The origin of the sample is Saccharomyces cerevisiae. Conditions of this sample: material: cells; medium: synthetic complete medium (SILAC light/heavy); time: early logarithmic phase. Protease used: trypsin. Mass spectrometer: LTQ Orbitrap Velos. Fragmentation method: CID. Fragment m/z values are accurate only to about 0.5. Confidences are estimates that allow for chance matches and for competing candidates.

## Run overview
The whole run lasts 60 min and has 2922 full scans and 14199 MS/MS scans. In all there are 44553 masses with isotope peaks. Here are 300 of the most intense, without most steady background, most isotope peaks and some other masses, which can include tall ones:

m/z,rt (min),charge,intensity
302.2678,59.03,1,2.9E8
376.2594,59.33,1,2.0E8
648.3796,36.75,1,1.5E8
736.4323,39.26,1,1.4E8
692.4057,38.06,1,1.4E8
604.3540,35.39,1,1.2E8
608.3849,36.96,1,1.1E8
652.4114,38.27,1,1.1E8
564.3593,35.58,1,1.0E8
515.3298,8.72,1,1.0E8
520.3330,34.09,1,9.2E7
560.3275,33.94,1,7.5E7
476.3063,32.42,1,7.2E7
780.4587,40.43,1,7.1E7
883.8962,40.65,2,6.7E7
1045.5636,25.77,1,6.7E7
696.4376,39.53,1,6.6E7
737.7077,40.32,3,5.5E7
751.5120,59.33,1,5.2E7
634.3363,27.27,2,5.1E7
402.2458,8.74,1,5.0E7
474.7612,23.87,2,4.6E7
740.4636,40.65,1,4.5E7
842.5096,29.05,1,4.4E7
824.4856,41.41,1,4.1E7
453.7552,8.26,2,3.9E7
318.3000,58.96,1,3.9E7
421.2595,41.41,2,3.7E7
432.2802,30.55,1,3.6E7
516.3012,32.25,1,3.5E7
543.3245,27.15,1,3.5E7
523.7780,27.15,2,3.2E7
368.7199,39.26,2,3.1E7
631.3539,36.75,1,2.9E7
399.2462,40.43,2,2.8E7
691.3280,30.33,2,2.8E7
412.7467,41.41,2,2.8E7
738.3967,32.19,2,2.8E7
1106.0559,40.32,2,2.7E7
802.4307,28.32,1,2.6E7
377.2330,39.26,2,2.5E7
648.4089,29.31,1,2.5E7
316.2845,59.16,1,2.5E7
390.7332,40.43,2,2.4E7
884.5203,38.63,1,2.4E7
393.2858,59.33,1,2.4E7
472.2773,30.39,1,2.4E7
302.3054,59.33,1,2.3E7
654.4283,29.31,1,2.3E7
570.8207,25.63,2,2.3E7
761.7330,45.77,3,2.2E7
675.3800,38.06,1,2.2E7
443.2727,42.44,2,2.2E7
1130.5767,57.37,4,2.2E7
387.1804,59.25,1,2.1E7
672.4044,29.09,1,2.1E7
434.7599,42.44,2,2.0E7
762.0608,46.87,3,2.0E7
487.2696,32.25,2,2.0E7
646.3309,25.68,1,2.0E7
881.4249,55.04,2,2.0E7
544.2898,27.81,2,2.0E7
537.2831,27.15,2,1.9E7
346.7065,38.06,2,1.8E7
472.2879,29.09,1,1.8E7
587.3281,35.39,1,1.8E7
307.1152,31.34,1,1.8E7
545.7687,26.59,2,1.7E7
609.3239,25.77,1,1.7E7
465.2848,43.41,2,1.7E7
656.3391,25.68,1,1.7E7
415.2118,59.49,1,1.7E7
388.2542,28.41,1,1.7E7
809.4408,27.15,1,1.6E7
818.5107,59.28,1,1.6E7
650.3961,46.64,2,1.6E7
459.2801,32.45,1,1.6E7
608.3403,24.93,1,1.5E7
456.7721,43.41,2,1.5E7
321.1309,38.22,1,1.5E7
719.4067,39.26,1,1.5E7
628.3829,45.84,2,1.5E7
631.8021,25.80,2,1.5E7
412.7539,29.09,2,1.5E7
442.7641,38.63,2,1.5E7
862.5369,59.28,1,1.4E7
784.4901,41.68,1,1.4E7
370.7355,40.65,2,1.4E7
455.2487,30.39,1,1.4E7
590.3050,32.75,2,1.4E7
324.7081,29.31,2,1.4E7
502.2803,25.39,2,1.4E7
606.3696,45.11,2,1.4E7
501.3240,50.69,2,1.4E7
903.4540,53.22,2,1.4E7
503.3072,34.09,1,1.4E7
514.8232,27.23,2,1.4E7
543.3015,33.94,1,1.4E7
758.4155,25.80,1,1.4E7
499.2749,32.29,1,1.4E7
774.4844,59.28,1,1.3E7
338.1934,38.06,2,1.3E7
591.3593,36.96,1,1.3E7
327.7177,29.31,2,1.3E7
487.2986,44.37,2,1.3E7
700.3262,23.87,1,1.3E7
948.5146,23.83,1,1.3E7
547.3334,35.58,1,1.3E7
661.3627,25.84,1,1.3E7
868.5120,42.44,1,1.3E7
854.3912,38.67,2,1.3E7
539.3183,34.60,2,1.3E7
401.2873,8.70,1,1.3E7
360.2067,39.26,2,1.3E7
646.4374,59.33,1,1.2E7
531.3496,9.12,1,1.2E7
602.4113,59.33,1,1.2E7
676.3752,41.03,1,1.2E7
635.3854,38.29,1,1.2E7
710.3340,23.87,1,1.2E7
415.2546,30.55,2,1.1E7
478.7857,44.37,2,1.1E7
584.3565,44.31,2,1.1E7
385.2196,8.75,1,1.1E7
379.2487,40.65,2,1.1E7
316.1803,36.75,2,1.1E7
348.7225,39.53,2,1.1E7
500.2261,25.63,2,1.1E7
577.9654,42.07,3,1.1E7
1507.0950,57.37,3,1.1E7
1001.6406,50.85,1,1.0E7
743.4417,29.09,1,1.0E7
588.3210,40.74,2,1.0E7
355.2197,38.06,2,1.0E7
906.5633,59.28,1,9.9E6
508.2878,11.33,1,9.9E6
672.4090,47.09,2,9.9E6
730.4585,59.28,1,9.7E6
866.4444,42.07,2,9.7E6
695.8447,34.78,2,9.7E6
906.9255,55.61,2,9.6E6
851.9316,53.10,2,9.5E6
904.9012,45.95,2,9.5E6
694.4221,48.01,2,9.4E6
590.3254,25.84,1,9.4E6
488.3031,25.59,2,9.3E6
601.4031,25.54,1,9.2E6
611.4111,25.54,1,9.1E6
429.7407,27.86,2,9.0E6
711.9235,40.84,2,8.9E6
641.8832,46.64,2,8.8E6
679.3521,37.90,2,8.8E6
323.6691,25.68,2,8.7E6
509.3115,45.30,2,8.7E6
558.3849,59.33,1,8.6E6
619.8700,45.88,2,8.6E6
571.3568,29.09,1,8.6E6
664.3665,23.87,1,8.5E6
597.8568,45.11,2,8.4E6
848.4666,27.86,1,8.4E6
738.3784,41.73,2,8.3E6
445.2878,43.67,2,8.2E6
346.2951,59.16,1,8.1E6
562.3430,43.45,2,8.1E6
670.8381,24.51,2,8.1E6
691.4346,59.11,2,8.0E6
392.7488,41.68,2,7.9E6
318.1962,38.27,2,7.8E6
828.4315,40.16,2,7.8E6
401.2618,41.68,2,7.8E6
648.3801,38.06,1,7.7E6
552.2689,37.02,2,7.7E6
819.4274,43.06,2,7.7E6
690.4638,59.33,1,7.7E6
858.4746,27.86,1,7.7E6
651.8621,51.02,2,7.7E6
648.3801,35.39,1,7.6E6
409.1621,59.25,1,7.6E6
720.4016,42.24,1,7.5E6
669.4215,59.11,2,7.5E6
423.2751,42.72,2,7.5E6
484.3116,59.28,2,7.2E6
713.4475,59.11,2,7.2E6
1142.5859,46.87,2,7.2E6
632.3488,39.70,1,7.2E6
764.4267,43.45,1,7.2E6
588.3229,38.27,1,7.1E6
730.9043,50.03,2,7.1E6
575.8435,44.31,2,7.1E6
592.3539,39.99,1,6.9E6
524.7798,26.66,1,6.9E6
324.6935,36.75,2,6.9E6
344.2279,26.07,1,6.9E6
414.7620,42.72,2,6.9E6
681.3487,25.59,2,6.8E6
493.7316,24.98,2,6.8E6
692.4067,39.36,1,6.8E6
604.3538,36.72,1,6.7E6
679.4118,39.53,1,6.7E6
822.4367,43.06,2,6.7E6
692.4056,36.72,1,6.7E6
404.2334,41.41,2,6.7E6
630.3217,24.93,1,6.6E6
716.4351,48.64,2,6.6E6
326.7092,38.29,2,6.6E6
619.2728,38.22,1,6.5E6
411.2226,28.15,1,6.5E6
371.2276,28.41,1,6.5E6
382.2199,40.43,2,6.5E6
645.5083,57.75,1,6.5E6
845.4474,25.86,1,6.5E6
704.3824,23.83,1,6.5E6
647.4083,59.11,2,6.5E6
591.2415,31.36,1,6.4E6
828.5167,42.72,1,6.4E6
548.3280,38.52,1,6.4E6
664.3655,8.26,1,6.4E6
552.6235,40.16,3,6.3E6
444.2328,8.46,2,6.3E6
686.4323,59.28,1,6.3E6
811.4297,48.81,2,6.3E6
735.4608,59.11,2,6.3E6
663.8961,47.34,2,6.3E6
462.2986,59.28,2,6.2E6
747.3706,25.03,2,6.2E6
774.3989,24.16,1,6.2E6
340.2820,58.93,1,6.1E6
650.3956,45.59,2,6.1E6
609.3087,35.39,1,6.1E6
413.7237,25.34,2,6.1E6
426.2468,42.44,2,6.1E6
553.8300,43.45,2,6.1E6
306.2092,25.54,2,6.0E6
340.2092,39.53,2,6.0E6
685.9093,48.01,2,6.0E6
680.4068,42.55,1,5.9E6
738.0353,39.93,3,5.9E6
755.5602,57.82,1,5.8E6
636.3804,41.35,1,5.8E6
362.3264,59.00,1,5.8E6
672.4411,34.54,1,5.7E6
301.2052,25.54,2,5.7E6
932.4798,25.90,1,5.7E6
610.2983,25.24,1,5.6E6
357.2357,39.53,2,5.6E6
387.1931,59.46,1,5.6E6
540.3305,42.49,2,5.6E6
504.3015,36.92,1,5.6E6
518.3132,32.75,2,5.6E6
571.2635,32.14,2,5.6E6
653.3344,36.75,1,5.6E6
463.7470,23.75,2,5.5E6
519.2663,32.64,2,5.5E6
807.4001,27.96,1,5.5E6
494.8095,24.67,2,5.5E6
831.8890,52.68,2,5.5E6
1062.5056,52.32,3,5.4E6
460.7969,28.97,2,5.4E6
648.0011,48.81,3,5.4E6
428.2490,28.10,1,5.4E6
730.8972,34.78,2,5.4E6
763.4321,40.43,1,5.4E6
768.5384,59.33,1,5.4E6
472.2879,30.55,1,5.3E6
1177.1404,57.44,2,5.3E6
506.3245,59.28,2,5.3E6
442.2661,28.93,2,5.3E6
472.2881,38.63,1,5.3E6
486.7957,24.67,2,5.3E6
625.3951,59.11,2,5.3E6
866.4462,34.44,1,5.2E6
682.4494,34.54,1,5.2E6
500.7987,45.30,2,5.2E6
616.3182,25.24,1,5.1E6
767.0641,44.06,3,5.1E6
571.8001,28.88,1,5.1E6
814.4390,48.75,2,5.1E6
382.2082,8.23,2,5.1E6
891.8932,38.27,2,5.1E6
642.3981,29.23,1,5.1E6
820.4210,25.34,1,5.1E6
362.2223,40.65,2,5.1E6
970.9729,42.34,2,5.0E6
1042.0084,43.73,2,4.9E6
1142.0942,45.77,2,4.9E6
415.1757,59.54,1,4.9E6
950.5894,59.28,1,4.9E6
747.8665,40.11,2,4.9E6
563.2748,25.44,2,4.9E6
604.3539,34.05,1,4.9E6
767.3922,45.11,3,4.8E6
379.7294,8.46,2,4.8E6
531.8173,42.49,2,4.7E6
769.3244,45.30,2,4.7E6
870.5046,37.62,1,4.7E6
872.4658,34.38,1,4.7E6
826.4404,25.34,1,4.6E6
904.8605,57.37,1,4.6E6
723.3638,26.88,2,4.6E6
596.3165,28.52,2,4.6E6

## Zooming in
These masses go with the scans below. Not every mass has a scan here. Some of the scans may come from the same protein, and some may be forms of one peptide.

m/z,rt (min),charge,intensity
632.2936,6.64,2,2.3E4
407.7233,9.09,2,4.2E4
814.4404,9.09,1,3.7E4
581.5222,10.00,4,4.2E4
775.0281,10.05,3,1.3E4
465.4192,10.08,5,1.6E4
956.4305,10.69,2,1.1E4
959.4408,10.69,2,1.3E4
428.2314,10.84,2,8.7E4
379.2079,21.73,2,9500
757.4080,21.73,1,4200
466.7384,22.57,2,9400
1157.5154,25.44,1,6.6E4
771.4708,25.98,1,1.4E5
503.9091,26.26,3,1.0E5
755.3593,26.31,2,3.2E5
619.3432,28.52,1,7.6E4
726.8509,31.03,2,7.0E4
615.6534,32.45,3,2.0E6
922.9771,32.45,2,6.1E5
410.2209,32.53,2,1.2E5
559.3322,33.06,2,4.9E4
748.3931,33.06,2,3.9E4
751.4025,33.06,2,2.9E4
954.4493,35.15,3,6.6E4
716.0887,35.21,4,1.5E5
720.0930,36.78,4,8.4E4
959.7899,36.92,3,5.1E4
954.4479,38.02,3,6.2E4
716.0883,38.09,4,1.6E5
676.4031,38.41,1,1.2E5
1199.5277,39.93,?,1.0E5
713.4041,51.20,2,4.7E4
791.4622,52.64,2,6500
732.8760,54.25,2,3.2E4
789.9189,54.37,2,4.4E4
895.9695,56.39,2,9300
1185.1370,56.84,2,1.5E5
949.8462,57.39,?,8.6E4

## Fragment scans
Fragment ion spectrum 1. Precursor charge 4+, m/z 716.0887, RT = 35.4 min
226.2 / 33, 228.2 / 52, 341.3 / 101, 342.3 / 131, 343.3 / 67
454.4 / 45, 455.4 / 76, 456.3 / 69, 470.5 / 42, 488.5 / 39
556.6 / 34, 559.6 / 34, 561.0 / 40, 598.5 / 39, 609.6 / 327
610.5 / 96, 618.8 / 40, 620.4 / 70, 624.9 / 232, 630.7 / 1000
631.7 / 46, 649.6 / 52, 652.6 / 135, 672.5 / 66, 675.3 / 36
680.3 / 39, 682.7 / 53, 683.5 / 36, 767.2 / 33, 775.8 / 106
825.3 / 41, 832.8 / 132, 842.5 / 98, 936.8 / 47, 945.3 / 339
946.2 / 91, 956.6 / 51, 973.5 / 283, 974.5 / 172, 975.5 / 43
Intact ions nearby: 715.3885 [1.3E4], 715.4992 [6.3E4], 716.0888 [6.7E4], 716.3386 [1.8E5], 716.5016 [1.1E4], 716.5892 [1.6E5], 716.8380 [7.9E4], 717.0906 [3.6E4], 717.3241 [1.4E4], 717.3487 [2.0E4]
Best candidate: FHNSNNAGMPQNQGFPPQFKPYQGR, 90%
Fragment ions: 620.4 [y5] | 561.0 [y9 2+] | 609.6 [y10 2+] | 775.8 [y13 2+] | 832.8 [y14 2+] | 945.3 [y16 2+] | 630.7 [y16 3+] | 842.5 [b8] | 973.5 [b9] | 342.3 [y3-H2O] | 974.5 [b9 iso1]

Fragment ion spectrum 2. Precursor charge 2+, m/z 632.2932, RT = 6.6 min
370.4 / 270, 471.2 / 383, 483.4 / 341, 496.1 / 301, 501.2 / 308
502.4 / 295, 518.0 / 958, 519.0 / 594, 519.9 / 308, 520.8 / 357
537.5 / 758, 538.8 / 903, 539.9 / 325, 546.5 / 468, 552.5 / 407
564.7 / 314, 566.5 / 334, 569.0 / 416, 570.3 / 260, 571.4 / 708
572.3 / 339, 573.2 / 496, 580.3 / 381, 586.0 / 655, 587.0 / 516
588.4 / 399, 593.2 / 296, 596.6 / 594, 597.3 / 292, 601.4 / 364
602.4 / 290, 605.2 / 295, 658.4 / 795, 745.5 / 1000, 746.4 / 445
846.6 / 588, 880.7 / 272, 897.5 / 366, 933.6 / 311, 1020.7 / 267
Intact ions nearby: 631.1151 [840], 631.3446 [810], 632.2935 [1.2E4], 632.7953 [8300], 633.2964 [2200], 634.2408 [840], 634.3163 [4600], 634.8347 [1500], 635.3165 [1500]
Best candidate: TAASSTSSSNANR(+10), 99%
Fragment ions: 370.4 [y3] | 571.4 [y5] | 658.4 [y6] | 745.5 [y7] | 846.6 [y8] | 933.6 [y9] | 1020.7 [y10] | 546.5 [y11 2+] | 588.4 [b7-H2O] | 572.3 [y5 iso1] | 746.4 [y7 iso1]

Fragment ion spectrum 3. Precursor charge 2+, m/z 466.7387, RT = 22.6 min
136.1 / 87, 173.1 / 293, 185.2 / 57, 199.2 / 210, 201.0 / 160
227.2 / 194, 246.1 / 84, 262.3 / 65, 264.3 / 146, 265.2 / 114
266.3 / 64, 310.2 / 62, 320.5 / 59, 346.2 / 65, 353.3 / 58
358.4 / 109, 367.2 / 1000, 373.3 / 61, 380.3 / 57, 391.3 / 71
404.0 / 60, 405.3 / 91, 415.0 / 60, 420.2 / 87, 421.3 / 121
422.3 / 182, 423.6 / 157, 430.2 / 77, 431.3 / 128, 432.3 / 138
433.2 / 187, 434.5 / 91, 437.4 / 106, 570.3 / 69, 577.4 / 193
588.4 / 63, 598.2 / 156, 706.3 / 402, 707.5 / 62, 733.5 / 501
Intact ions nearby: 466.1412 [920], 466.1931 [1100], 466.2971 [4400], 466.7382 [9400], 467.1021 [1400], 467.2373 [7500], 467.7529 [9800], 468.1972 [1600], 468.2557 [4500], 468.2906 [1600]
Best candidate: LLEGEESR, 65% or another sequence or form, 35%
Fragment ions: 262.3 [y2] | 391.3 [y3] | 577.4 [y5] | 706.3 [y6] | 227.2 [b2] | 373.3 [y3-H2O] | 199.2 [a2] | 707.5 [y6 iso1]

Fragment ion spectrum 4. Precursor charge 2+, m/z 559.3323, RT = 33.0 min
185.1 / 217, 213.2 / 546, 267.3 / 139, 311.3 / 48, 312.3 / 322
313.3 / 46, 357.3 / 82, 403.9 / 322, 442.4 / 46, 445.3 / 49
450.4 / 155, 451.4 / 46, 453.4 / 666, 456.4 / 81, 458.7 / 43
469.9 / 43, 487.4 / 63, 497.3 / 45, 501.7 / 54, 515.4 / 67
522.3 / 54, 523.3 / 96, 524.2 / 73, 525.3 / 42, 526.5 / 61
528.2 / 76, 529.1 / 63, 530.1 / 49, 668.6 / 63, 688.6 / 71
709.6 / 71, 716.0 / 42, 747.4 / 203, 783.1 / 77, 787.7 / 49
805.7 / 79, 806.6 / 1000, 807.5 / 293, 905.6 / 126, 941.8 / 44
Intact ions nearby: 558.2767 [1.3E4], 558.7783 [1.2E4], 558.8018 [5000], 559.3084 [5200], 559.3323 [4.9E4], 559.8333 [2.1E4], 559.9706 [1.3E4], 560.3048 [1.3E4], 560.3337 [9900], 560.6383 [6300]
Best candidate: LVVPSGDPSLK(+6), 99%
Fragment ions: 450.4 [y4] | 709.6 [y7] | 806.6 [y8] | 403.9 [y8 2+] | 905.6 [y9] | 453.4 [y9 2+] | 213.2 [b2] | 312.3 [b3] | 668.6 [b7] | 747.4 [b8-H2O] | 185.1 [a2] | 451.4 [y4 iso1] | 807.5 [y8 iso1]

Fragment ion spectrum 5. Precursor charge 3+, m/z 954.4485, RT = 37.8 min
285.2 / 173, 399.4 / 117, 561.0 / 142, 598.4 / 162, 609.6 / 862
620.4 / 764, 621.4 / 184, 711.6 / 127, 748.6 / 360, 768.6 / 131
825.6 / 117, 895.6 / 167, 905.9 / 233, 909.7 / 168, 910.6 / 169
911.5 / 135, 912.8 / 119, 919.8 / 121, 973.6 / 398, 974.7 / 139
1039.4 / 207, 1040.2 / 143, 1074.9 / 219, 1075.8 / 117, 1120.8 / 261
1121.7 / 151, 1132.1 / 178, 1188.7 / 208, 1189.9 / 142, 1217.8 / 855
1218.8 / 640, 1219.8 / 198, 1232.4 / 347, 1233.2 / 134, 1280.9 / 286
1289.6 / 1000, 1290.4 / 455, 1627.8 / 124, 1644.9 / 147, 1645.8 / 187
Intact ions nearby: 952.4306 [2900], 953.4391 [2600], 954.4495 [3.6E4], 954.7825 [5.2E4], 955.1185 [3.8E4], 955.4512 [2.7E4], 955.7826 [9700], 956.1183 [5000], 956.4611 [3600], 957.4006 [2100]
The same neutral mass as scan 1, in a different charge state, but 2 min later. Shared peaks include scan 1's b9, y5, y9 2+ and y10 2+.
Best candidate: FHNSNNAGMPQNQGFPPQFKPYQGR, 99%
Fragment ions: 620.4 [y5] | 748.6 [y6] | 895.6 [y7] | 1120.8 [y9] | 561.0 [y9 2+] | 1217.8 [y10] | 609.6 [y10 2+] | 711.6 [y12 2+] | 598.4 [y15 3+] | 1039.4 [y18 2+] | 1074.9 [y19 2+] | 1188.7 [y21 2+] | 1232.4 [y22 2+] | 1289.6 [y23 2+] | 285.2 [b2] | 399.4 [b3] | 973.6 [b9] | 1644.9 [b15] | 1627.8 [b15-NH3] | 621.4 [y5 iso1] | 974.7 [b9 iso1] | 1218.8 [y10 iso1] | 1645.8 [b15 iso1]

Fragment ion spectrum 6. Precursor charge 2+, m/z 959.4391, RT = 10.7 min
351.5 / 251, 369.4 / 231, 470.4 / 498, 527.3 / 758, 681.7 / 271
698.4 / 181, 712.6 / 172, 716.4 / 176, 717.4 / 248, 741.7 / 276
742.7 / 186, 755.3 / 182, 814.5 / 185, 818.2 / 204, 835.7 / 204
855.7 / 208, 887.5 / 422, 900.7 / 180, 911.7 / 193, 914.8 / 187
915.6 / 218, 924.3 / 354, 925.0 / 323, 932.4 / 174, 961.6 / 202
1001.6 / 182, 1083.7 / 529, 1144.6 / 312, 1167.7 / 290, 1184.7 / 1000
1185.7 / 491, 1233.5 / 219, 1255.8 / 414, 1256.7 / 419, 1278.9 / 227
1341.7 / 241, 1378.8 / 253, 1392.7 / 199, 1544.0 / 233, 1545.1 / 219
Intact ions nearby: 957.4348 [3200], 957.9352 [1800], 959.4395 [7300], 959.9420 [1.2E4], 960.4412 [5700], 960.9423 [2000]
Best candidate: SSAESSNATNNNTLGTESK(+6), 99%
Fragment ions: 369.4 [y3] | 470.4 [y4] | 527.3 [y5] | 741.7 [y7] | 855.7 [y8] | 1083.7 [y10] | 1184.7 [y11] | 1255.8 [y12] | 1544.0 [y15] | 835.7 [b9] | 1278.9 [b13] | 351.5 [y3-H2O] | 1167.7 [y11-NH3] | 716.4 [b8-H2O] | 717.4 [b8-NH3] | 932.4 [b10-NH3] | 1185.7 [y11 iso1] | 1545.1 [y15 iso1]

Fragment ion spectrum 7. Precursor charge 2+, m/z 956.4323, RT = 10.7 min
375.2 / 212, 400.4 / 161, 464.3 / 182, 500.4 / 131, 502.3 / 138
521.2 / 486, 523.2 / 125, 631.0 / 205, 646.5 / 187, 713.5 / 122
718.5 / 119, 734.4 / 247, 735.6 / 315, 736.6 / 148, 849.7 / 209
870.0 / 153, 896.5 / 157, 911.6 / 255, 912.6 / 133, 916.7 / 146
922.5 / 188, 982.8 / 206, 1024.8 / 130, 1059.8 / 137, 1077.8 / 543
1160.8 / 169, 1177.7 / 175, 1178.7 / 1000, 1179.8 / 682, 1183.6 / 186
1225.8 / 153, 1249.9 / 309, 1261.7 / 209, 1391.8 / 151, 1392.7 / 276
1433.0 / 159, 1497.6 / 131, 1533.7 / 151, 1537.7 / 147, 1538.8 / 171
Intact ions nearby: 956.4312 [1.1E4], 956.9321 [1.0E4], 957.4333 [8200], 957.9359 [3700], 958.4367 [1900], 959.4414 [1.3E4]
Relative to scan 6, this peptide measures about 6.01 Da lighter. Shifted by that mass: scan 6's y4 to 464.3, y5 to 521.2, y7 to 735.6, y8 to 849.7, y10 to 1077.8.
Best candidate: SSAESSNATNNNTLGTESK, 99%
Fragment ions: 464.3 [y4] | 521.2 [y5] | 735.6 [y7] | 849.7 [y8] | 1077.8 [y10] | 1178.7 [y11] | 1249.9 [y12] | 1537.7 [y15] | 375.2 [b4] | 734.4 [b8] | 1177.7 [b12] | 1391.8 [b14] | 718.5 [y7-NH3] | 646.5 [b7-NH3] | 1261.7 [b13-NH3] | 736.6 [y7 iso1] | 1179.8 [y11 iso1] | 1538.8 [y15 iso1]

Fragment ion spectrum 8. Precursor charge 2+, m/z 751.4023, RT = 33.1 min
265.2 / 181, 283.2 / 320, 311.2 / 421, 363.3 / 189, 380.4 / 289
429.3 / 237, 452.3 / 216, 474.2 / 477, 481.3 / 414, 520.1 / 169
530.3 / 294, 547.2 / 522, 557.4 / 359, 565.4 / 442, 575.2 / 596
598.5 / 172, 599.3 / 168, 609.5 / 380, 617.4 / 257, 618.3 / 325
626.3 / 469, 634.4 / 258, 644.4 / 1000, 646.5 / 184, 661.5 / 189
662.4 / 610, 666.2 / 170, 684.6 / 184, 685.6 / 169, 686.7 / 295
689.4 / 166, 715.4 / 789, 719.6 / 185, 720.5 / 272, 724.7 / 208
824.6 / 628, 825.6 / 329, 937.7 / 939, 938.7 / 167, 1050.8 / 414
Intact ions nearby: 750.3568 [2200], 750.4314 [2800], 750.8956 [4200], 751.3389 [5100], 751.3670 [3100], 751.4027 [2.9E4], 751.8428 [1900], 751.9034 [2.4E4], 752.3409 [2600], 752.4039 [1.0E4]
Best candidate: SSNYILSQQTNIK(+6), 99%
Fragment ions: 380.4 [y3] | 481.3 [y4] | 609.5 [y5] | 824.6 [y7] | 937.7 [y8] | 1050.8 [y9] | 452.3 [b4] | 565.4 [b5] | 363.3 [y3-NH3] | 720.5 [y6-NH3] | 598.5 [y10-H2O 2+] | 661.5 [b6-NH3] | 825.6 [y7 iso1] | 938.7 [y8 iso1]

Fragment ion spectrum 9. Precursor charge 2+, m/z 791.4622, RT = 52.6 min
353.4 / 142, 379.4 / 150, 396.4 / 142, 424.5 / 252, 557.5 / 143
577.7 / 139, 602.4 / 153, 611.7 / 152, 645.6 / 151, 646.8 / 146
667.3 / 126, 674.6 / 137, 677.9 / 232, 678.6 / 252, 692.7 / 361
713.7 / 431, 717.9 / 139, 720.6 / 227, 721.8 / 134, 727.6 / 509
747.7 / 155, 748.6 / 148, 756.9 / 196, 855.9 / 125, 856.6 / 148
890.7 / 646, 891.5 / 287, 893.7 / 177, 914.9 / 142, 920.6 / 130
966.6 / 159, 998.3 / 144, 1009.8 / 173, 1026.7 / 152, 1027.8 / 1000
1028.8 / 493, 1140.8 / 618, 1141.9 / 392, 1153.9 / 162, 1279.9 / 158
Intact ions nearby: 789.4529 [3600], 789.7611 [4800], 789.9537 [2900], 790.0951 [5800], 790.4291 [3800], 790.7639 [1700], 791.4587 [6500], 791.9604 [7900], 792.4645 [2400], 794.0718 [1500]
Best candidate: GVATLIHYGLQYLK(+6), 99%
Fragment ions: 557.5 [y4] | 727.6 [y6] | 890.7 [y7] | 1027.8 [y8] | 1140.8 [y9] | 713.7 [y12 2+] | 692.7 [b7] | 855.9 [b8] | 1153.9 [b11] | 577.7 [b11 2+] | 424.5 [b5-H2O] | 674.6 [b7-H2O] | 891.5 [y7 iso1] | 1028.8 [y8 iso1] | 1141.9 [y9 iso1]

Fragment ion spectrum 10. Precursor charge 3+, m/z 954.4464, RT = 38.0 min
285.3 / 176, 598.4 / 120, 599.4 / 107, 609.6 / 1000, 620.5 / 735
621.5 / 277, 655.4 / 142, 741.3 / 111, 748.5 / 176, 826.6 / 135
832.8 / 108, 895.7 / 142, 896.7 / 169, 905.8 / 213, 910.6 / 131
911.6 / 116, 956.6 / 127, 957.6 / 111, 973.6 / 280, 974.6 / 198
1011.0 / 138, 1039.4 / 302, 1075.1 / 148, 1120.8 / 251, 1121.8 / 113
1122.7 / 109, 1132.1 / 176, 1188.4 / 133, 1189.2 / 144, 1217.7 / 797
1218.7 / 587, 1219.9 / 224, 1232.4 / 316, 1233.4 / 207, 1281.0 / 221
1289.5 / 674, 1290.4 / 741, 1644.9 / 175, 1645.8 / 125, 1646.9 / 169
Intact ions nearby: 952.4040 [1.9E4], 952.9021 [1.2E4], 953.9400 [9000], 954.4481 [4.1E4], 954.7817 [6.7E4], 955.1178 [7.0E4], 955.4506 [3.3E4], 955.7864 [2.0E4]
The same precursor as scan 5 and at about the same time. Shared peaks include that scan's y7, y9, y10, y10 2+, y15 3+, y18 2+, y22 2+ and y23 2+.
Best candidate: FHNSNNAGMPQNQGFPPQFKPYQGR, 99%
Fragment ions: 620.5 [y5] | 748.5 [y6] | 895.7 [y7] | 1120.8 [y9] | 1217.7 [y10] | 609.6 [y10 2+] | 832.8 [y14 2+] | 896.7 [y15 2+] | 598.4 [y15 3+] | 1011.0 [y17 2+] | 1039.4 [y18 2+] | 1232.4 [y22 2+] | 1289.5 [y23 2+] | 905.8 [y24 3+] | 285.3 [b2] | 973.6 [b9] | 1644.9 [b15] | 1646.9 [y14-NH3] | 956.6 [b9-NH3] | 621.5 [y5 iso1] | 974.6 [b9 iso1] | 1218.7 [y10 iso1] | 1645.8 [b15 iso1]

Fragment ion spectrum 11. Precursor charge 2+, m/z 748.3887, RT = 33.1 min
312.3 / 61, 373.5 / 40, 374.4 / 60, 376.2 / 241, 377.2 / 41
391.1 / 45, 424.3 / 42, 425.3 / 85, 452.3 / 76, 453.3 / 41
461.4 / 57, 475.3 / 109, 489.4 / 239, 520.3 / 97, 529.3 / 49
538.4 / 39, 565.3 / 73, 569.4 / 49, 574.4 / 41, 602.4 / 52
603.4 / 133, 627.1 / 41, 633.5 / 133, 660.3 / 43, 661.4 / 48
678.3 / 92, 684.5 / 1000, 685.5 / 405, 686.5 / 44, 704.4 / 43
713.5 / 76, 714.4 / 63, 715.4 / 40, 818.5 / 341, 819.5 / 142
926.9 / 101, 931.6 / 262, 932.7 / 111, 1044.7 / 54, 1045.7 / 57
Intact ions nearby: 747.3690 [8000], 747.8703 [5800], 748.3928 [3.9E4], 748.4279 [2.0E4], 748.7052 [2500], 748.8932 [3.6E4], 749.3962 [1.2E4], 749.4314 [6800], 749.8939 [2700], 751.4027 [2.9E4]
Relative to scan 8, the neutral mass is about 6.03 Da lighter. Shared peaks include scan 8's b4 and b5. Shifted by that mass: that scan's y3 to 374.4, y4 to 475.3, y5 to 603.4, y7 to 818.5, y8 to 931.6.
Best candidate: SSNYILSQQTNIK, 99%
Fragment ions: 374.4 [y3] | 475.3 [y4] | 603.4 [y5] | 818.5 [y7] | 931.6 [y8] | 1044.7 [y9] | 452.3 [b4] | 565.3 [b5] | 713.5 [y6-H2O] | 424.3 [a4] | 819.5 [y7 iso1] | 932.7 [y8 iso1]

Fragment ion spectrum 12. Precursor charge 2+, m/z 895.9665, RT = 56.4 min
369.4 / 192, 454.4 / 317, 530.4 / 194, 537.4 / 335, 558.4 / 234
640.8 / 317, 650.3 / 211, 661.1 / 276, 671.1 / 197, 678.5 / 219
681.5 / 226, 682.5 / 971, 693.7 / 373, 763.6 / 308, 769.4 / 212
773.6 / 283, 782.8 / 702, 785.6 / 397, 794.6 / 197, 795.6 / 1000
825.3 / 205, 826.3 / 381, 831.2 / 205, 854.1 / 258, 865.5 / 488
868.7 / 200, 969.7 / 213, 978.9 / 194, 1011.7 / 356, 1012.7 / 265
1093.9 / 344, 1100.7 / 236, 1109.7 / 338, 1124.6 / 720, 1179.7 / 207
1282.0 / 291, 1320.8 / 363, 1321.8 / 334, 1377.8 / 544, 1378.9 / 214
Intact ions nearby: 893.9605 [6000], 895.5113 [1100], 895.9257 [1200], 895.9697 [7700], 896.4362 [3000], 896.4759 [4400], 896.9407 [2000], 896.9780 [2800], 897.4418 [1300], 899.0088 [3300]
Best candidate: INWGPVLTDLPMWDK(+6), 99%
Fragment ions: 454.4 [y3] | 682.5 [y5] | 795.6 [y6] | 1011.7 [y8] | 1124.6 [y9] | 1320.8 [y11] | 661.1 [y11 2+] | 1377.8 [y12] | 782.8 [y13 2+] | 1109.7 [b10] | 773.6 [y13-H2O 2+] | 650.3 [b6-NH3] | 1012.7 [y8 iso1] | 1321.8 [y11 iso1] | 1378.9 [y12 iso1]

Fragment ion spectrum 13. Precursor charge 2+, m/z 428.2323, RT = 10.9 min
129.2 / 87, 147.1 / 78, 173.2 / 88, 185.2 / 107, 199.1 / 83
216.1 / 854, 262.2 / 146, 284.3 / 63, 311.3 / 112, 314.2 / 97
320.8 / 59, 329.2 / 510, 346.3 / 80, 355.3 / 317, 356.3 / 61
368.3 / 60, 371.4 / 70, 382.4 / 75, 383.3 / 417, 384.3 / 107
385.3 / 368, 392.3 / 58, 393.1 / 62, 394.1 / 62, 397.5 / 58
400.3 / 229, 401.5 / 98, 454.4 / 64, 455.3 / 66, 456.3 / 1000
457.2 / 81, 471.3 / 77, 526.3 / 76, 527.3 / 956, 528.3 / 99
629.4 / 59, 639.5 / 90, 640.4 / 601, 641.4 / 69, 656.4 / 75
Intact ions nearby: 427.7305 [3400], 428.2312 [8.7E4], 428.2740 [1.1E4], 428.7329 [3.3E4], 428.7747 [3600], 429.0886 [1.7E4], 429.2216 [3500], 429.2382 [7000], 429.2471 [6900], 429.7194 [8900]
Best candidate: TNLAAAER(+10), 99%
Fragment ions: 185.2 [y1] | 314.2 [y2] | 385.3 [y3] | 456.3 [y4] | 527.3 [y5] | 640.4 [y6] | 320.8 [y6 2+] | 216.1 [b2] | 329.2 [b3] | 400.3 [b4] | 471.3 [b5] | 368.3 [y3-NH3] | 199.1 [b2-NH3] | 311.3 [b3-H2O] | 382.4 [b4-H2O] | 454.4 [b5-NH3] | 457.2 [y4 iso1] | 528.3 [y5 iso1] | 641.4 [y6 iso1]

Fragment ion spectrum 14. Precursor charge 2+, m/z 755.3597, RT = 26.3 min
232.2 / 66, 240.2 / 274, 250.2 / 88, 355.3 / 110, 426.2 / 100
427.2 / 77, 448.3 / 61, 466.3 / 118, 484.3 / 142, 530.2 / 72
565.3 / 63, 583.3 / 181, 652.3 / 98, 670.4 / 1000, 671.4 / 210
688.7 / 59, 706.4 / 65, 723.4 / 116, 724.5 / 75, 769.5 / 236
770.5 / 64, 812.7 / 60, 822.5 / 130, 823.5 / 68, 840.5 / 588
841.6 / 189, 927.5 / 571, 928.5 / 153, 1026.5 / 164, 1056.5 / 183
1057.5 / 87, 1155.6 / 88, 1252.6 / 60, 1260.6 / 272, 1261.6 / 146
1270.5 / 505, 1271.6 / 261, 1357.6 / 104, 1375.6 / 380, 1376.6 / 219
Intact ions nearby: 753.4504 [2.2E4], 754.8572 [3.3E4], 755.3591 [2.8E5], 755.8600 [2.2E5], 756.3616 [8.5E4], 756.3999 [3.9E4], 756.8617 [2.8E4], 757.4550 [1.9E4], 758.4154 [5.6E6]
Best candidate: K(+6)DGFESAVGEEDSK(+6), 99%
Fragment ions: 240.2 [y2] | 355.3 [y3] | 484.3 [y4] | 769.5 [y7] | 840.5 [y8] | 927.5 [y9] | 1056.5 [y10] | 1260.6 [y12] | 1375.6 [y13] | 250.2 [b2] | 583.3 [b5] | 1026.5 [b10] | 1155.6 [b11] | 1270.5 [b12] | 1357.6 [b13] | 466.3 [y4-H2O] | 232.2 [b2-H2O] | 565.3 [b5-H2O] | 723.4 [b7-H2O] | 822.5 [b8-H2O] | 1252.6 [b12-H2O] | 652.3 [b6-H2O or y6-H2O] | 670.4 [y6 or b6] | 770.5 [y7 iso1] | 841.6 [y8 iso1] | 928.5 [y9 iso1] | 1057.5 [y10 iso1] | 1261.6 [y12 iso1] | 1271.6 [b12 iso1] | 1376.6 [y13 iso1]

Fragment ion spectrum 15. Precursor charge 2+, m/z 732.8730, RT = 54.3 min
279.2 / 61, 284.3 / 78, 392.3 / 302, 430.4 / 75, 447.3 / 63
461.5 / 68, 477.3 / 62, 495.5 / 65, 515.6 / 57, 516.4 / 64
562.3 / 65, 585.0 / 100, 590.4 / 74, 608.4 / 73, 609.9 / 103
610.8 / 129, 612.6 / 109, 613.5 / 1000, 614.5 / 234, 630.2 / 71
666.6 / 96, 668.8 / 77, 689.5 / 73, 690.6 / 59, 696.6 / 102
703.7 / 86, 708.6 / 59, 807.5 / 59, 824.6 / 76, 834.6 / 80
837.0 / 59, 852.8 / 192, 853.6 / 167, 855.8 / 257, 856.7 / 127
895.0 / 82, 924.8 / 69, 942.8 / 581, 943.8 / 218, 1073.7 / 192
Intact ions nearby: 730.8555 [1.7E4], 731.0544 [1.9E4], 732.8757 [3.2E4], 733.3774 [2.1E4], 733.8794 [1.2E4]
Best candidate: YDIMSELPAFIR(+10), 99%
Fragment ions: 516.4 [y4] | 613.5 [y5] | 855.8 [y7] | 942.8 [y8] | 1073.7 [y9] | 279.2 [b2] | 392.3 [b3] | 852.8 [b7] | 708.6 [y6-H2O] | 924.8 [y8-H2O] | 585.0 [y10-H2O 2+] | 834.6 [b7-H2O] | 495.5 [a4] | 824.6 [a7] | 614.5 [y5 iso1] | 856.7 [y7 iso1] | 943.8 [y8 iso1]

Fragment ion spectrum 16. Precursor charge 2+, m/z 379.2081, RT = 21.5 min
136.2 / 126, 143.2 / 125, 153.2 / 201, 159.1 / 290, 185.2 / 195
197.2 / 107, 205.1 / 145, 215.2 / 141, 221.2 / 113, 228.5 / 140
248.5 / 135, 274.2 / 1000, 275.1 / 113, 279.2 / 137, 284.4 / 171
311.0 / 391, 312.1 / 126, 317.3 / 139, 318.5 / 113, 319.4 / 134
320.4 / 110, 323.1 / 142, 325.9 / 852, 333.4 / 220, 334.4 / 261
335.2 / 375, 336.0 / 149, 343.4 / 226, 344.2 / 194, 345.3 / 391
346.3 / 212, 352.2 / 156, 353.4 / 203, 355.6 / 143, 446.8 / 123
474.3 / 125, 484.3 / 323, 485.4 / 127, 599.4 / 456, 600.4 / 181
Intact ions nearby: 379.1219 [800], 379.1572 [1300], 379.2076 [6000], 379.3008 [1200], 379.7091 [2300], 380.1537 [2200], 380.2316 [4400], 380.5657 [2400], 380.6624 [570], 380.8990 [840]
Best candidate: TGDLSVR(+10), 90%
Fragment ions: 185.2 [y1] | 284.4 [y2] | 484.3 [y4] | 599.4 [y5] | 159.1 [b2] | 274.2 [b3] | 474.3 [b5] | 485.4 [y4 iso1] | 600.4 [y5 iso1]

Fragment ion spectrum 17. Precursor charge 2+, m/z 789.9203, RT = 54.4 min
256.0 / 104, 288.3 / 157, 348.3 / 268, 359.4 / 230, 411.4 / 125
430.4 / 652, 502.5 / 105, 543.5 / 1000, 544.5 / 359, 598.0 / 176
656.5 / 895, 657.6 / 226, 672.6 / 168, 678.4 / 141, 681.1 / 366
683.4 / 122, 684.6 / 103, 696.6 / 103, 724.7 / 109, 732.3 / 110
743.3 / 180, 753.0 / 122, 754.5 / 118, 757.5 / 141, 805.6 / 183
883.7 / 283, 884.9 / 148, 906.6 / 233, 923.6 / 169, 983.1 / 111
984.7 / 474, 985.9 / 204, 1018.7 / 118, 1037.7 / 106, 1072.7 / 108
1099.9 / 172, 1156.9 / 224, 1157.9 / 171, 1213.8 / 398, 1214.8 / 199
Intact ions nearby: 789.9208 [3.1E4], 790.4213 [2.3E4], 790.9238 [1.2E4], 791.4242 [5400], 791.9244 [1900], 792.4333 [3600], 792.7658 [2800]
Best candidate: MSFGGDTNLILAALR, 99%
Fragment ions: 288.3 [y2] | 359.4 [y3] | 430.4 [y4] | 543.5 [y5] | 656.5 [y6] | 883.7 [y8] | 984.7 [y9] | 1099.9 [y10] | 1156.9 [y11] | 1213.8 [y12] | 681.1 [y13 2+] | 724.7 [y14 2+] | 923.6 [b9] | 348.3 [b3-H2O] | 678.4 [b7-H2O] | 906.6 [b9-NH3] | 544.5 [y5 iso1] | 657.6 [y6 iso1] | 884.9 [y8 iso1] | 985.9 [y9 iso1] | 1157.9 [y11 iso1] | 1214.8 [y12 iso1]

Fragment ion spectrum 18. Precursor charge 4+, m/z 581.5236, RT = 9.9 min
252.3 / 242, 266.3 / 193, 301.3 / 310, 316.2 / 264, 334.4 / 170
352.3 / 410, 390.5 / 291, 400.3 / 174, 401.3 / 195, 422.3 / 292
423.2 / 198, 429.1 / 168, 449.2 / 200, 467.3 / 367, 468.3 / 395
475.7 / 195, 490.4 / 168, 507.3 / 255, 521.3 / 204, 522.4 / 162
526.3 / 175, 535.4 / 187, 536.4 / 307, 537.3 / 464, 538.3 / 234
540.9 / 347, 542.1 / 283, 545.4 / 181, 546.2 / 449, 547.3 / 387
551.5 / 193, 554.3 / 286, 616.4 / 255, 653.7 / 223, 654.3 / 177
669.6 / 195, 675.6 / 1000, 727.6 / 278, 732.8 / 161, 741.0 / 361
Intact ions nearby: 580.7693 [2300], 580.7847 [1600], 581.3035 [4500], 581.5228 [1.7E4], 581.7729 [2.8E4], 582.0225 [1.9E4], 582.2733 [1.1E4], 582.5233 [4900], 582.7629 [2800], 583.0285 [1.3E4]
Best candidate: YHNHFHHNQQHPQQPM(ox)VK, 90%
Fragment ions: 490.4 [y4] | 422.3 [y7 2+] | 301.3 [b2] | 741.0 [b11 2+]

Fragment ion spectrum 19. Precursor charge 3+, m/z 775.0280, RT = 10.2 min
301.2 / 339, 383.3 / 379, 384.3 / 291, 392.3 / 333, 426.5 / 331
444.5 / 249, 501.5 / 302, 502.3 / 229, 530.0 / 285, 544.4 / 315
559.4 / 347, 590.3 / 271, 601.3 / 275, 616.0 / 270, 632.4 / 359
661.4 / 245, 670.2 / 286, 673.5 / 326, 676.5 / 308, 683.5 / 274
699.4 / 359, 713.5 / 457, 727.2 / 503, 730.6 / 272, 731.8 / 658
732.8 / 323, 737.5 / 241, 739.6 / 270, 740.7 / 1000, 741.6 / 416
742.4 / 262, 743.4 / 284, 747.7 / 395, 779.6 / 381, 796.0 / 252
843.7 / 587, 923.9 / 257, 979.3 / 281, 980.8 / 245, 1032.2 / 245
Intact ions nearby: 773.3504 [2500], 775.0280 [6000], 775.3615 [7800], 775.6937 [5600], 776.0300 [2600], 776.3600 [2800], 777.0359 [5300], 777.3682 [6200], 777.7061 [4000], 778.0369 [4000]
Best candidate: YHNHFHHNQQHPQQPM(ox)VK, 90%
Fragment ions: 843.7 [y7] | 301.2 [b2] | 699.4 [b5] | 544.4 [b8 2+] | 740.7 [b11 2+] | 601.3 [y5-NH3]

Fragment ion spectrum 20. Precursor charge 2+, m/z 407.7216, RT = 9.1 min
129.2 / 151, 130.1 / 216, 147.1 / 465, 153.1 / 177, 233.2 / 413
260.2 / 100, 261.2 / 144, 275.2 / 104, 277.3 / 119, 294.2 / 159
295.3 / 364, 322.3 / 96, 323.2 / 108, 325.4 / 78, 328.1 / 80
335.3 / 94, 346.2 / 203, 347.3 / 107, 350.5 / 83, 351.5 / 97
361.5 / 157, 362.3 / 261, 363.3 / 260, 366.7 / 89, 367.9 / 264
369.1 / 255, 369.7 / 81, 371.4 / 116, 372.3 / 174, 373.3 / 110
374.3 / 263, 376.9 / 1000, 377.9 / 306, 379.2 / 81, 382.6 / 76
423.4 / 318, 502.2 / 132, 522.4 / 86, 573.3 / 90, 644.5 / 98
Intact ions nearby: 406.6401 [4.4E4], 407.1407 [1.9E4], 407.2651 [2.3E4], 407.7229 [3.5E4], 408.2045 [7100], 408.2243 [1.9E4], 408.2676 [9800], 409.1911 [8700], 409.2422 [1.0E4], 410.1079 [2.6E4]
Best candidate: EYVQAAK(+6), 90%
Fragment ions: 153.1 [y1] | 295.3 [y3] | 423.4 [y4] | 522.4 [y5] | 277.3 [y3-H2O] | 275.2 [b2-H2O] | 374.3 [b3-H2O] | 502.2 [b4-H2O] | 573.3 [b5-H2O]

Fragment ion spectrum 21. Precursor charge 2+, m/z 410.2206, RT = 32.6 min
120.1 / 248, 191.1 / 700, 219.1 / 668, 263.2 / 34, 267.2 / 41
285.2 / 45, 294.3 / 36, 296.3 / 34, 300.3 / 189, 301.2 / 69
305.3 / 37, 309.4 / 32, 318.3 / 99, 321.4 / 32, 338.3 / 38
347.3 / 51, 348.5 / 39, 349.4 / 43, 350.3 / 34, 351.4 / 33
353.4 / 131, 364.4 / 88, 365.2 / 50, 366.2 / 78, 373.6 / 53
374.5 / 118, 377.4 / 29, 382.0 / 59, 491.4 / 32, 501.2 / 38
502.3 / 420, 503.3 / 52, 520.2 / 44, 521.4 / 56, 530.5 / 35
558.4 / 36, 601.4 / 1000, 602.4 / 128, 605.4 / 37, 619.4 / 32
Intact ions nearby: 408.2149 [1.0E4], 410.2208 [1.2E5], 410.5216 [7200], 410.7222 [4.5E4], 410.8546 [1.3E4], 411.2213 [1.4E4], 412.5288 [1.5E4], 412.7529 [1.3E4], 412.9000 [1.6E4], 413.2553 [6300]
Best candidate: AFVSDFK(+6), 95%
Fragment ions: 300.3 [y2] | 502.3 [y4] | 601.4 [y5] | 219.1 [b2] | 318.3 [b3] | 520.2 [b5] | 191.1 [a2] | 120.1 [imm. F] | 503.3 [y4 iso1] | 602.4 [y5 iso1]

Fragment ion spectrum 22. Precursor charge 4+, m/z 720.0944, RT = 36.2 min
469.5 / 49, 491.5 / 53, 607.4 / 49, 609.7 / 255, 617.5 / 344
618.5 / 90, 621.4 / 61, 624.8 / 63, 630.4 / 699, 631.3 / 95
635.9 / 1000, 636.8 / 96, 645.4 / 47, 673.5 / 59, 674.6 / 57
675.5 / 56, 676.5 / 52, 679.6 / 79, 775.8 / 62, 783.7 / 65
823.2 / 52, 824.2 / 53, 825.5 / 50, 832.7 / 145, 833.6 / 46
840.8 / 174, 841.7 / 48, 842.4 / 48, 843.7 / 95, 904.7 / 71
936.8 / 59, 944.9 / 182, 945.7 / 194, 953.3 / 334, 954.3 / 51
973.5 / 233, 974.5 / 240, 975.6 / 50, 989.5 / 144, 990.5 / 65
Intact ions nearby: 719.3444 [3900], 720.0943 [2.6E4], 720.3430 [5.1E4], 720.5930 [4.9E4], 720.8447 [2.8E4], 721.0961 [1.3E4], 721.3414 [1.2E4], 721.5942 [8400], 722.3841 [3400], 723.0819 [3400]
Best candidate: FHNSNNAGM(ox)PQNQGFPPQFKPYQGR, 45% or FHNSNNAGMPQNQGFPPQFKP(ox)YQGR, 15% or another sequence or form, 40%
Fragment ions, taking the likeliest candidate: 609.7 [y10 2+] | 832.7 [y14 2+] | 944.9 [y16 2+] | 630.4 [y16 3+] | 842.4 [b8] | 989.5 [b9] | 990.5 [b9 iso1]

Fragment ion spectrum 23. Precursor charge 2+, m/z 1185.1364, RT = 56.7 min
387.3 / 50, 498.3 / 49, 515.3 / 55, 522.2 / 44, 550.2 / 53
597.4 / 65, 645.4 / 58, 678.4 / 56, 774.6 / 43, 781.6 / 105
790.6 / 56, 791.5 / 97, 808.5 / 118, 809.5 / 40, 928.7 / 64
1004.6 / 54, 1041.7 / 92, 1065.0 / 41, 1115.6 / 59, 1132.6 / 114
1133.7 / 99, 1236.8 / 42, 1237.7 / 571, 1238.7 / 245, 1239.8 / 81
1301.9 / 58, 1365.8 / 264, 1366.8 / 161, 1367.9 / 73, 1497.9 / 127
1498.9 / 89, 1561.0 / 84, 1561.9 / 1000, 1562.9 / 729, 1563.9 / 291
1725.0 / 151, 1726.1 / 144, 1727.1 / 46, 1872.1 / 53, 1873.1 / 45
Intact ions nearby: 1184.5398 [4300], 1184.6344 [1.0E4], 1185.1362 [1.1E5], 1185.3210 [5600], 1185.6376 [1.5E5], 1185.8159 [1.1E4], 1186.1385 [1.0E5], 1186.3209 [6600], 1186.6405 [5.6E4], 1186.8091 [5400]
Best candidate: no confident match

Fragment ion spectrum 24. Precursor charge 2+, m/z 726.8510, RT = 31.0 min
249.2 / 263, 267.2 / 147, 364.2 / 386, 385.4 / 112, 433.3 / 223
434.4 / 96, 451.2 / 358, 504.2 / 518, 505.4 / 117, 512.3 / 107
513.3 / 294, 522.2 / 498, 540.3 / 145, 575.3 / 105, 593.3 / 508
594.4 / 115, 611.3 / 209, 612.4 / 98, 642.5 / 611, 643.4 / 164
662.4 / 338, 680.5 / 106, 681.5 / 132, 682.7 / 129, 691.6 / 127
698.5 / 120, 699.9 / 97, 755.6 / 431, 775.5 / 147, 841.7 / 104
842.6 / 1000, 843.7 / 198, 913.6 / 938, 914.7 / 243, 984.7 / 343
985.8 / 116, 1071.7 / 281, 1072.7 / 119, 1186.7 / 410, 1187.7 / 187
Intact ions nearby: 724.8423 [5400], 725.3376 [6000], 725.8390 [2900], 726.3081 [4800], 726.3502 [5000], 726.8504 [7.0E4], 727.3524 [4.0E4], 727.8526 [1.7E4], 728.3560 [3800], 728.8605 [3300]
Best candidate: EHDSAASLEQSLR(+10), 99%
Fragment ions: 385.4 [y3] | 513.3 [y4] | 642.5 [y5] | 755.6 [y6] | 842.6 [y7] | 913.6 [y8] | 984.7 [y9] | 1071.7 [y10] | 1186.7 [y11] | 662.4 [y12 2+] | 267.2 [b2] | 540.3 [b5] | 611.3 [b6] | 249.2 [b2-H2O] | 364.2 [b3-H2O] | 451.2 [b4-H2O] | 593.3 [b6-H2O] | 512.3 [a5] | 594.4 [b6-H2O iso1] | 612.4 [b6 iso1] | 643.4 [y5 iso1] | 843.7 [y7 iso1] | 914.7 [y8 iso1] | 985.8 [y9 iso1] | 1072.7 [y10 iso1] | 1187.7 [y11 iso1]

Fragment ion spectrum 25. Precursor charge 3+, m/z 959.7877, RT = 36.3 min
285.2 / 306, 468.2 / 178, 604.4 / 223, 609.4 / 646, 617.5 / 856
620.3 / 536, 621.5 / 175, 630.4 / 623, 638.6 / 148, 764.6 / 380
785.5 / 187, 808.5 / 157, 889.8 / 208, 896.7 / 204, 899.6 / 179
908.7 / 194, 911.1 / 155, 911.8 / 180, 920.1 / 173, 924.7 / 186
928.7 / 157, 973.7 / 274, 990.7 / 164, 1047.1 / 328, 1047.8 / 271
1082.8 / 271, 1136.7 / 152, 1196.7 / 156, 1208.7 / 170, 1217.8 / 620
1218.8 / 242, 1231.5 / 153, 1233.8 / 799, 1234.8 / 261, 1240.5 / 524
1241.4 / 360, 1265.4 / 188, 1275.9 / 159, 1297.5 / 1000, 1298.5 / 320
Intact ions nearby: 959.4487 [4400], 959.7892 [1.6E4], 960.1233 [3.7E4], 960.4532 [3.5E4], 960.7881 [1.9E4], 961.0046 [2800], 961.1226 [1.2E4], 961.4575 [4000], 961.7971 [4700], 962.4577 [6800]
Against scan 1, the neutral mass is about 16.02 Da heavier. The peaks in common include scan 1's y5, y10 2+ and y16 3+.
Best candidate: FHNSNNAGM(ox)PQNQGFPPQFKPYQGR, 80% or another sequence or form, 20%
Fragment ions: 620.3 [y5] | 1217.8 [y10] | 609.4 [y10 2+] | 896.7 [y15 2+] | 630.4 [y16 3+] | 1047.1 [y18 2+] | 1082.8 [y19 2+] | 1196.7 [y21 2+] | 1240.5 [y22 2+] | 1297.5 [y23 2+] | 911.1 [y24 3+] | 285.2 [b2] | 785.5 [b7] | 468.2 [b4-H2O] | 621.5 [y5 iso1] | 1218.8 [y10 iso1]

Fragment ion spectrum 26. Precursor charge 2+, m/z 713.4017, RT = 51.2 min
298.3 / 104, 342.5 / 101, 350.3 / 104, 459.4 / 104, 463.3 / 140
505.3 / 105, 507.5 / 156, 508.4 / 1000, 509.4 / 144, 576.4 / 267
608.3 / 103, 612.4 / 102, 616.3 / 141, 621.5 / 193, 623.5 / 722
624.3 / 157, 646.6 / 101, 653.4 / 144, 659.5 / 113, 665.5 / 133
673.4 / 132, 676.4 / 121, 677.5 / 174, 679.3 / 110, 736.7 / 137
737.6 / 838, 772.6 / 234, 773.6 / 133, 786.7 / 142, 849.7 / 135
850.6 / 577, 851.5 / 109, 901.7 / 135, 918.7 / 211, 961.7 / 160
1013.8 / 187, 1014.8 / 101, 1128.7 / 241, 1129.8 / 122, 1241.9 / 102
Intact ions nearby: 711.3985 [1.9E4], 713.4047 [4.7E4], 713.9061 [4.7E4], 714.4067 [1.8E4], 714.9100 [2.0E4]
Best candidate: ALIDYLNDPLLR(+10), 99%
Fragment ions: 508.4 [y4] | 623.5 [y5] | 737.6 [y6] | 850.6 [y7] | 507.5 [y8 2+] | 621.5 [y10 2+] | 576.4 [b5] | 918.7 [b8] | 298.3 [y2 or b3] | 1128.7 [y9 or b10] | 509.4 [y4 iso1] | 624.3 [y5 iso1] | 851.5 [y7 iso1]

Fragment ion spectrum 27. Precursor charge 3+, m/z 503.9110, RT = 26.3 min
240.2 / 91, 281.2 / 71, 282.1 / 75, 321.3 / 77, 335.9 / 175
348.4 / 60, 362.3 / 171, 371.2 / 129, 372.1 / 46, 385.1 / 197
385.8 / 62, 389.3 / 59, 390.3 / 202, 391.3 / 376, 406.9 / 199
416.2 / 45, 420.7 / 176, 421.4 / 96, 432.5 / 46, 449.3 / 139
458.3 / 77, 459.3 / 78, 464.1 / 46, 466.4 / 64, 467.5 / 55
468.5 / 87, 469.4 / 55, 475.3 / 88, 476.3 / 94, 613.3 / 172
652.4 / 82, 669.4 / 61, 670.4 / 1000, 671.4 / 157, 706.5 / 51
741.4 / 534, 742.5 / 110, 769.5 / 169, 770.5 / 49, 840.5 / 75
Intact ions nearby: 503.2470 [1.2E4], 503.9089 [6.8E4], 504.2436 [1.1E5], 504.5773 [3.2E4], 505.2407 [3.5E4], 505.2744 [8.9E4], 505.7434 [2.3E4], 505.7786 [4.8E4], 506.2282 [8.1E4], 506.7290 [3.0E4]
Best candidate: K(+6)DGFESAVGEEDSK(+6), 70% or another sequence or form, 30%
Fragment ions: 240.2 [y2] | 613.3 [y5] | 769.5 [y7] | 385.1 [y7 2+] | 741.4 [b7] | 371.2 [b7 2+] | 449.3 [b9 2+] | 362.3 [b7-H2O 2+] | 335.9 [b6 2+ or y6 2+] | 420.7 [y8 2+ or b8 2+] | 652.4 [b6-H2O or y6-H2O] | 670.4 [y6 or b6] | 742.5 [b7 iso1] | 770.5 [y7 iso1]

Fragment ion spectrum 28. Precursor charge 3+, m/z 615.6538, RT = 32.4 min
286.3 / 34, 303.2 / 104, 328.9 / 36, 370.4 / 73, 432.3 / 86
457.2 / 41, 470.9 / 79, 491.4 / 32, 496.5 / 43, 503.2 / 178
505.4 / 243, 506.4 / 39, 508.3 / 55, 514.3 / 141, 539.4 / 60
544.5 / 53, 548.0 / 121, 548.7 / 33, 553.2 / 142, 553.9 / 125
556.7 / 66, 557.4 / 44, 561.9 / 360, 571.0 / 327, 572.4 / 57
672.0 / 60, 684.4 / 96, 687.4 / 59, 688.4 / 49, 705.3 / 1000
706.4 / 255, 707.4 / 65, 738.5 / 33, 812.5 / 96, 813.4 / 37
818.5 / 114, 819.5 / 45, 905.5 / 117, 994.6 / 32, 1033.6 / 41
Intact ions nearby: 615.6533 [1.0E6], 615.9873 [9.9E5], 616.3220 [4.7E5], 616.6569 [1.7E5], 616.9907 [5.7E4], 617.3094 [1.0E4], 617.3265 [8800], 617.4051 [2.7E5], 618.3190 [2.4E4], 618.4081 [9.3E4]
Best candidate: KQISNLQQSISDAEQR, 99%
Fragment ions: 303.2 [y2] | 432.3 [y3] | 503.2 [y4] | 705.3 [y6] | 818.5 [y7] | 905.5 [y8] | 1033.6 [y9] | 738.5 [y13 2+] | 370.4 [b3] | 457.2 [b4] | 684.4 [b6] | 812.5 [b7] | 470.9 [b8 2+] | 514.3 [b9 2+] | 571.0 [b10 2+] | 672.0 [b12 2+] | 687.4 [y6-H2O] | 508.3 [y9-H2O 2+] | 572.4 [y10-H2O 2+] | 505.4 [b9-H2O 2+] | 561.9 [b10-H2O 2+] | 706.4 [y6 iso1] | 813.4 [b7 iso1] | 819.5 [y7 iso1]

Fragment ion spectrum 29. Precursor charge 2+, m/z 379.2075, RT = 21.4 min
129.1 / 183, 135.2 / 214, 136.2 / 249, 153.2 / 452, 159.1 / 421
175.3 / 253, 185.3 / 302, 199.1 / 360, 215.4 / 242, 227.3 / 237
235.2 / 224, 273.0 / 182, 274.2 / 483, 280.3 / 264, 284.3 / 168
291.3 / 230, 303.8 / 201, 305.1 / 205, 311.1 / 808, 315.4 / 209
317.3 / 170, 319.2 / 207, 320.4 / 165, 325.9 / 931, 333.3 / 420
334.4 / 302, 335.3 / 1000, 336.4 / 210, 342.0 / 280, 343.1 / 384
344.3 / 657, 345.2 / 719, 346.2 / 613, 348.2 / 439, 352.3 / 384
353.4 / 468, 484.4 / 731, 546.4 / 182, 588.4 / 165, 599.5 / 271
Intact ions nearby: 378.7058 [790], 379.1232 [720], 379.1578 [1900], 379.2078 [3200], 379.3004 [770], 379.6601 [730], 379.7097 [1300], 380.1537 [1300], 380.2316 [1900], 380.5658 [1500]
The same precursor as scan 16 and at about the same time. Recurring here: scan 16's b2, b3, y1, y2, y4 and y5.
Best candidate: TGDLSVR(+10), 95%
Fragment ions: 185.3 [y1] | 284.3 [y2] | 484.4 [y4] | 599.5 [y5] | 159.1 [b2] | 274.2 [b3]

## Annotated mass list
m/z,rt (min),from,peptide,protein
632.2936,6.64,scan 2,TAASSTSSSNANR(+10),SRO9
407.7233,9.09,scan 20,EYVQAAK(+6),OYE2
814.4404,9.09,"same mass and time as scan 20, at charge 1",EYVQAAK(+6),OYE2
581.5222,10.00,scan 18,YHNHFHHNQQHPQQPM(ox)VK,SRO9
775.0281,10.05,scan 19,YHNHFHHNQQHPQQPM(ox)VK,SRO9
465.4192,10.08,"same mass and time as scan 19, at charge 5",YHNHFHHNQQHPQQPM(ox)VK,SRO9
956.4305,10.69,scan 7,SSAESSNATNNNTLGTESK,IST2
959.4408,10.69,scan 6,SSAESSNATNNNTLGTESK(+6),IST2
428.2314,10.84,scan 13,TNLAAAER(+10),VMA5
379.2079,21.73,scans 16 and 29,TGDLSVR(+10),VMA5
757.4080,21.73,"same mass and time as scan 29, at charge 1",TGDLSVR(+10),VMA5
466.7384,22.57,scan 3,LLEGEESR (uncertain),"KRT1 of Homo sapiens (or a close relative), a contaminant, if the peptide is right"
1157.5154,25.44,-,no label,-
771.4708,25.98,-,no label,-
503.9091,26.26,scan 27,K(+6)DGFESAVGEEDSK(+6) (uncertain),"SRO9, if the peptide is right"
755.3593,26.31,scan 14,K(+6)DGFESAVGEEDSK(+6),SRO9
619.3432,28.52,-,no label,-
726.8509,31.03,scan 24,EHDSAASLEQSLR(+10),VMA5
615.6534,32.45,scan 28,KQISNLQQSISDAEQR,"KRT1 of Homo sapiens (or a close relative), a contaminant"
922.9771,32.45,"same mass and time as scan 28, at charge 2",KQISNLQQSISDAEQR,"KRT1 of Homo sapiens (or a close relative), a contaminant"
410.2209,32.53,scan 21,AFVSDFK(+6),VMA5
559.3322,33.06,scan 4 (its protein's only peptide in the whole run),LVVPSGDPSLK(+6),FZF1 (rests on one peptide)
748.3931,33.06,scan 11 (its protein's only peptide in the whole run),SSNYILSQQTNIK,ROM2 (rests on one peptide)
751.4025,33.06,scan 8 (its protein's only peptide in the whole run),SSNYILSQQTNIK(+6),ROM2 (rests on one peptide)
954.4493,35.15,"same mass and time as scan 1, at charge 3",FHNSNNAGMPQNQGFPPQFKPYQGR,SRO9
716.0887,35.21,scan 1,FHNSNNAGMPQNQGFPPQFKPYQGR,SRO9
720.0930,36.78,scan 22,FHNSNNAGM(ox)PQNQGFPPQFKPYQGR (only a guess),"SRO9, if the peptide is right"
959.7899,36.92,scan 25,FHNSNNAGM(ox)PQNQGFPPQFKPYQGR (uncertain),"SRO9, if the peptide is right"
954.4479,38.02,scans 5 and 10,FHNSNNAGMPQNQGFPPQFKPYQGR,SRO9
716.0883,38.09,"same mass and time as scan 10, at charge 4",FHNSNNAGMPQNQGFPPQFKPYQGR,SRO9
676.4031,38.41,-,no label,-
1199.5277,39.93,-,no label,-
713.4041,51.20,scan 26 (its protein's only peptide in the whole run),ALIDYLNDPLLR(+10),MNN11 (rests on one peptide)
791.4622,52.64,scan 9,GVATLIHYGLQYLK(+6),RNA1
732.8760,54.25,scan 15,YDIMSELPAFIR(+10),YLR225C
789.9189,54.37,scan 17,MSFGGDTNLILAALR,SRO9
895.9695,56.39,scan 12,INWGPVLTDLPMWDK(+6),OLE1
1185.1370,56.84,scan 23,no label,-
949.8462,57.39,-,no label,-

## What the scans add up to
- Scans 1, 2, 5, 10, 14, 17, 18 and 19: 5 peptides of RNA-binding protein SRO9 (SRO9, P25567). These scans cover residues 114-126, 143-156, 194-218, 230-247 and 308-322 of its 434 residues. Scans 22, 25 and 27 may belong here too.
- Scans 13, 16, 21, 24 and 29: 4 peptides of V-type proton ATPase subunit C (VMA5, P31412). These scans cover residues 43-49, 157-164, 167-173 and 273-285 of its 392 residues.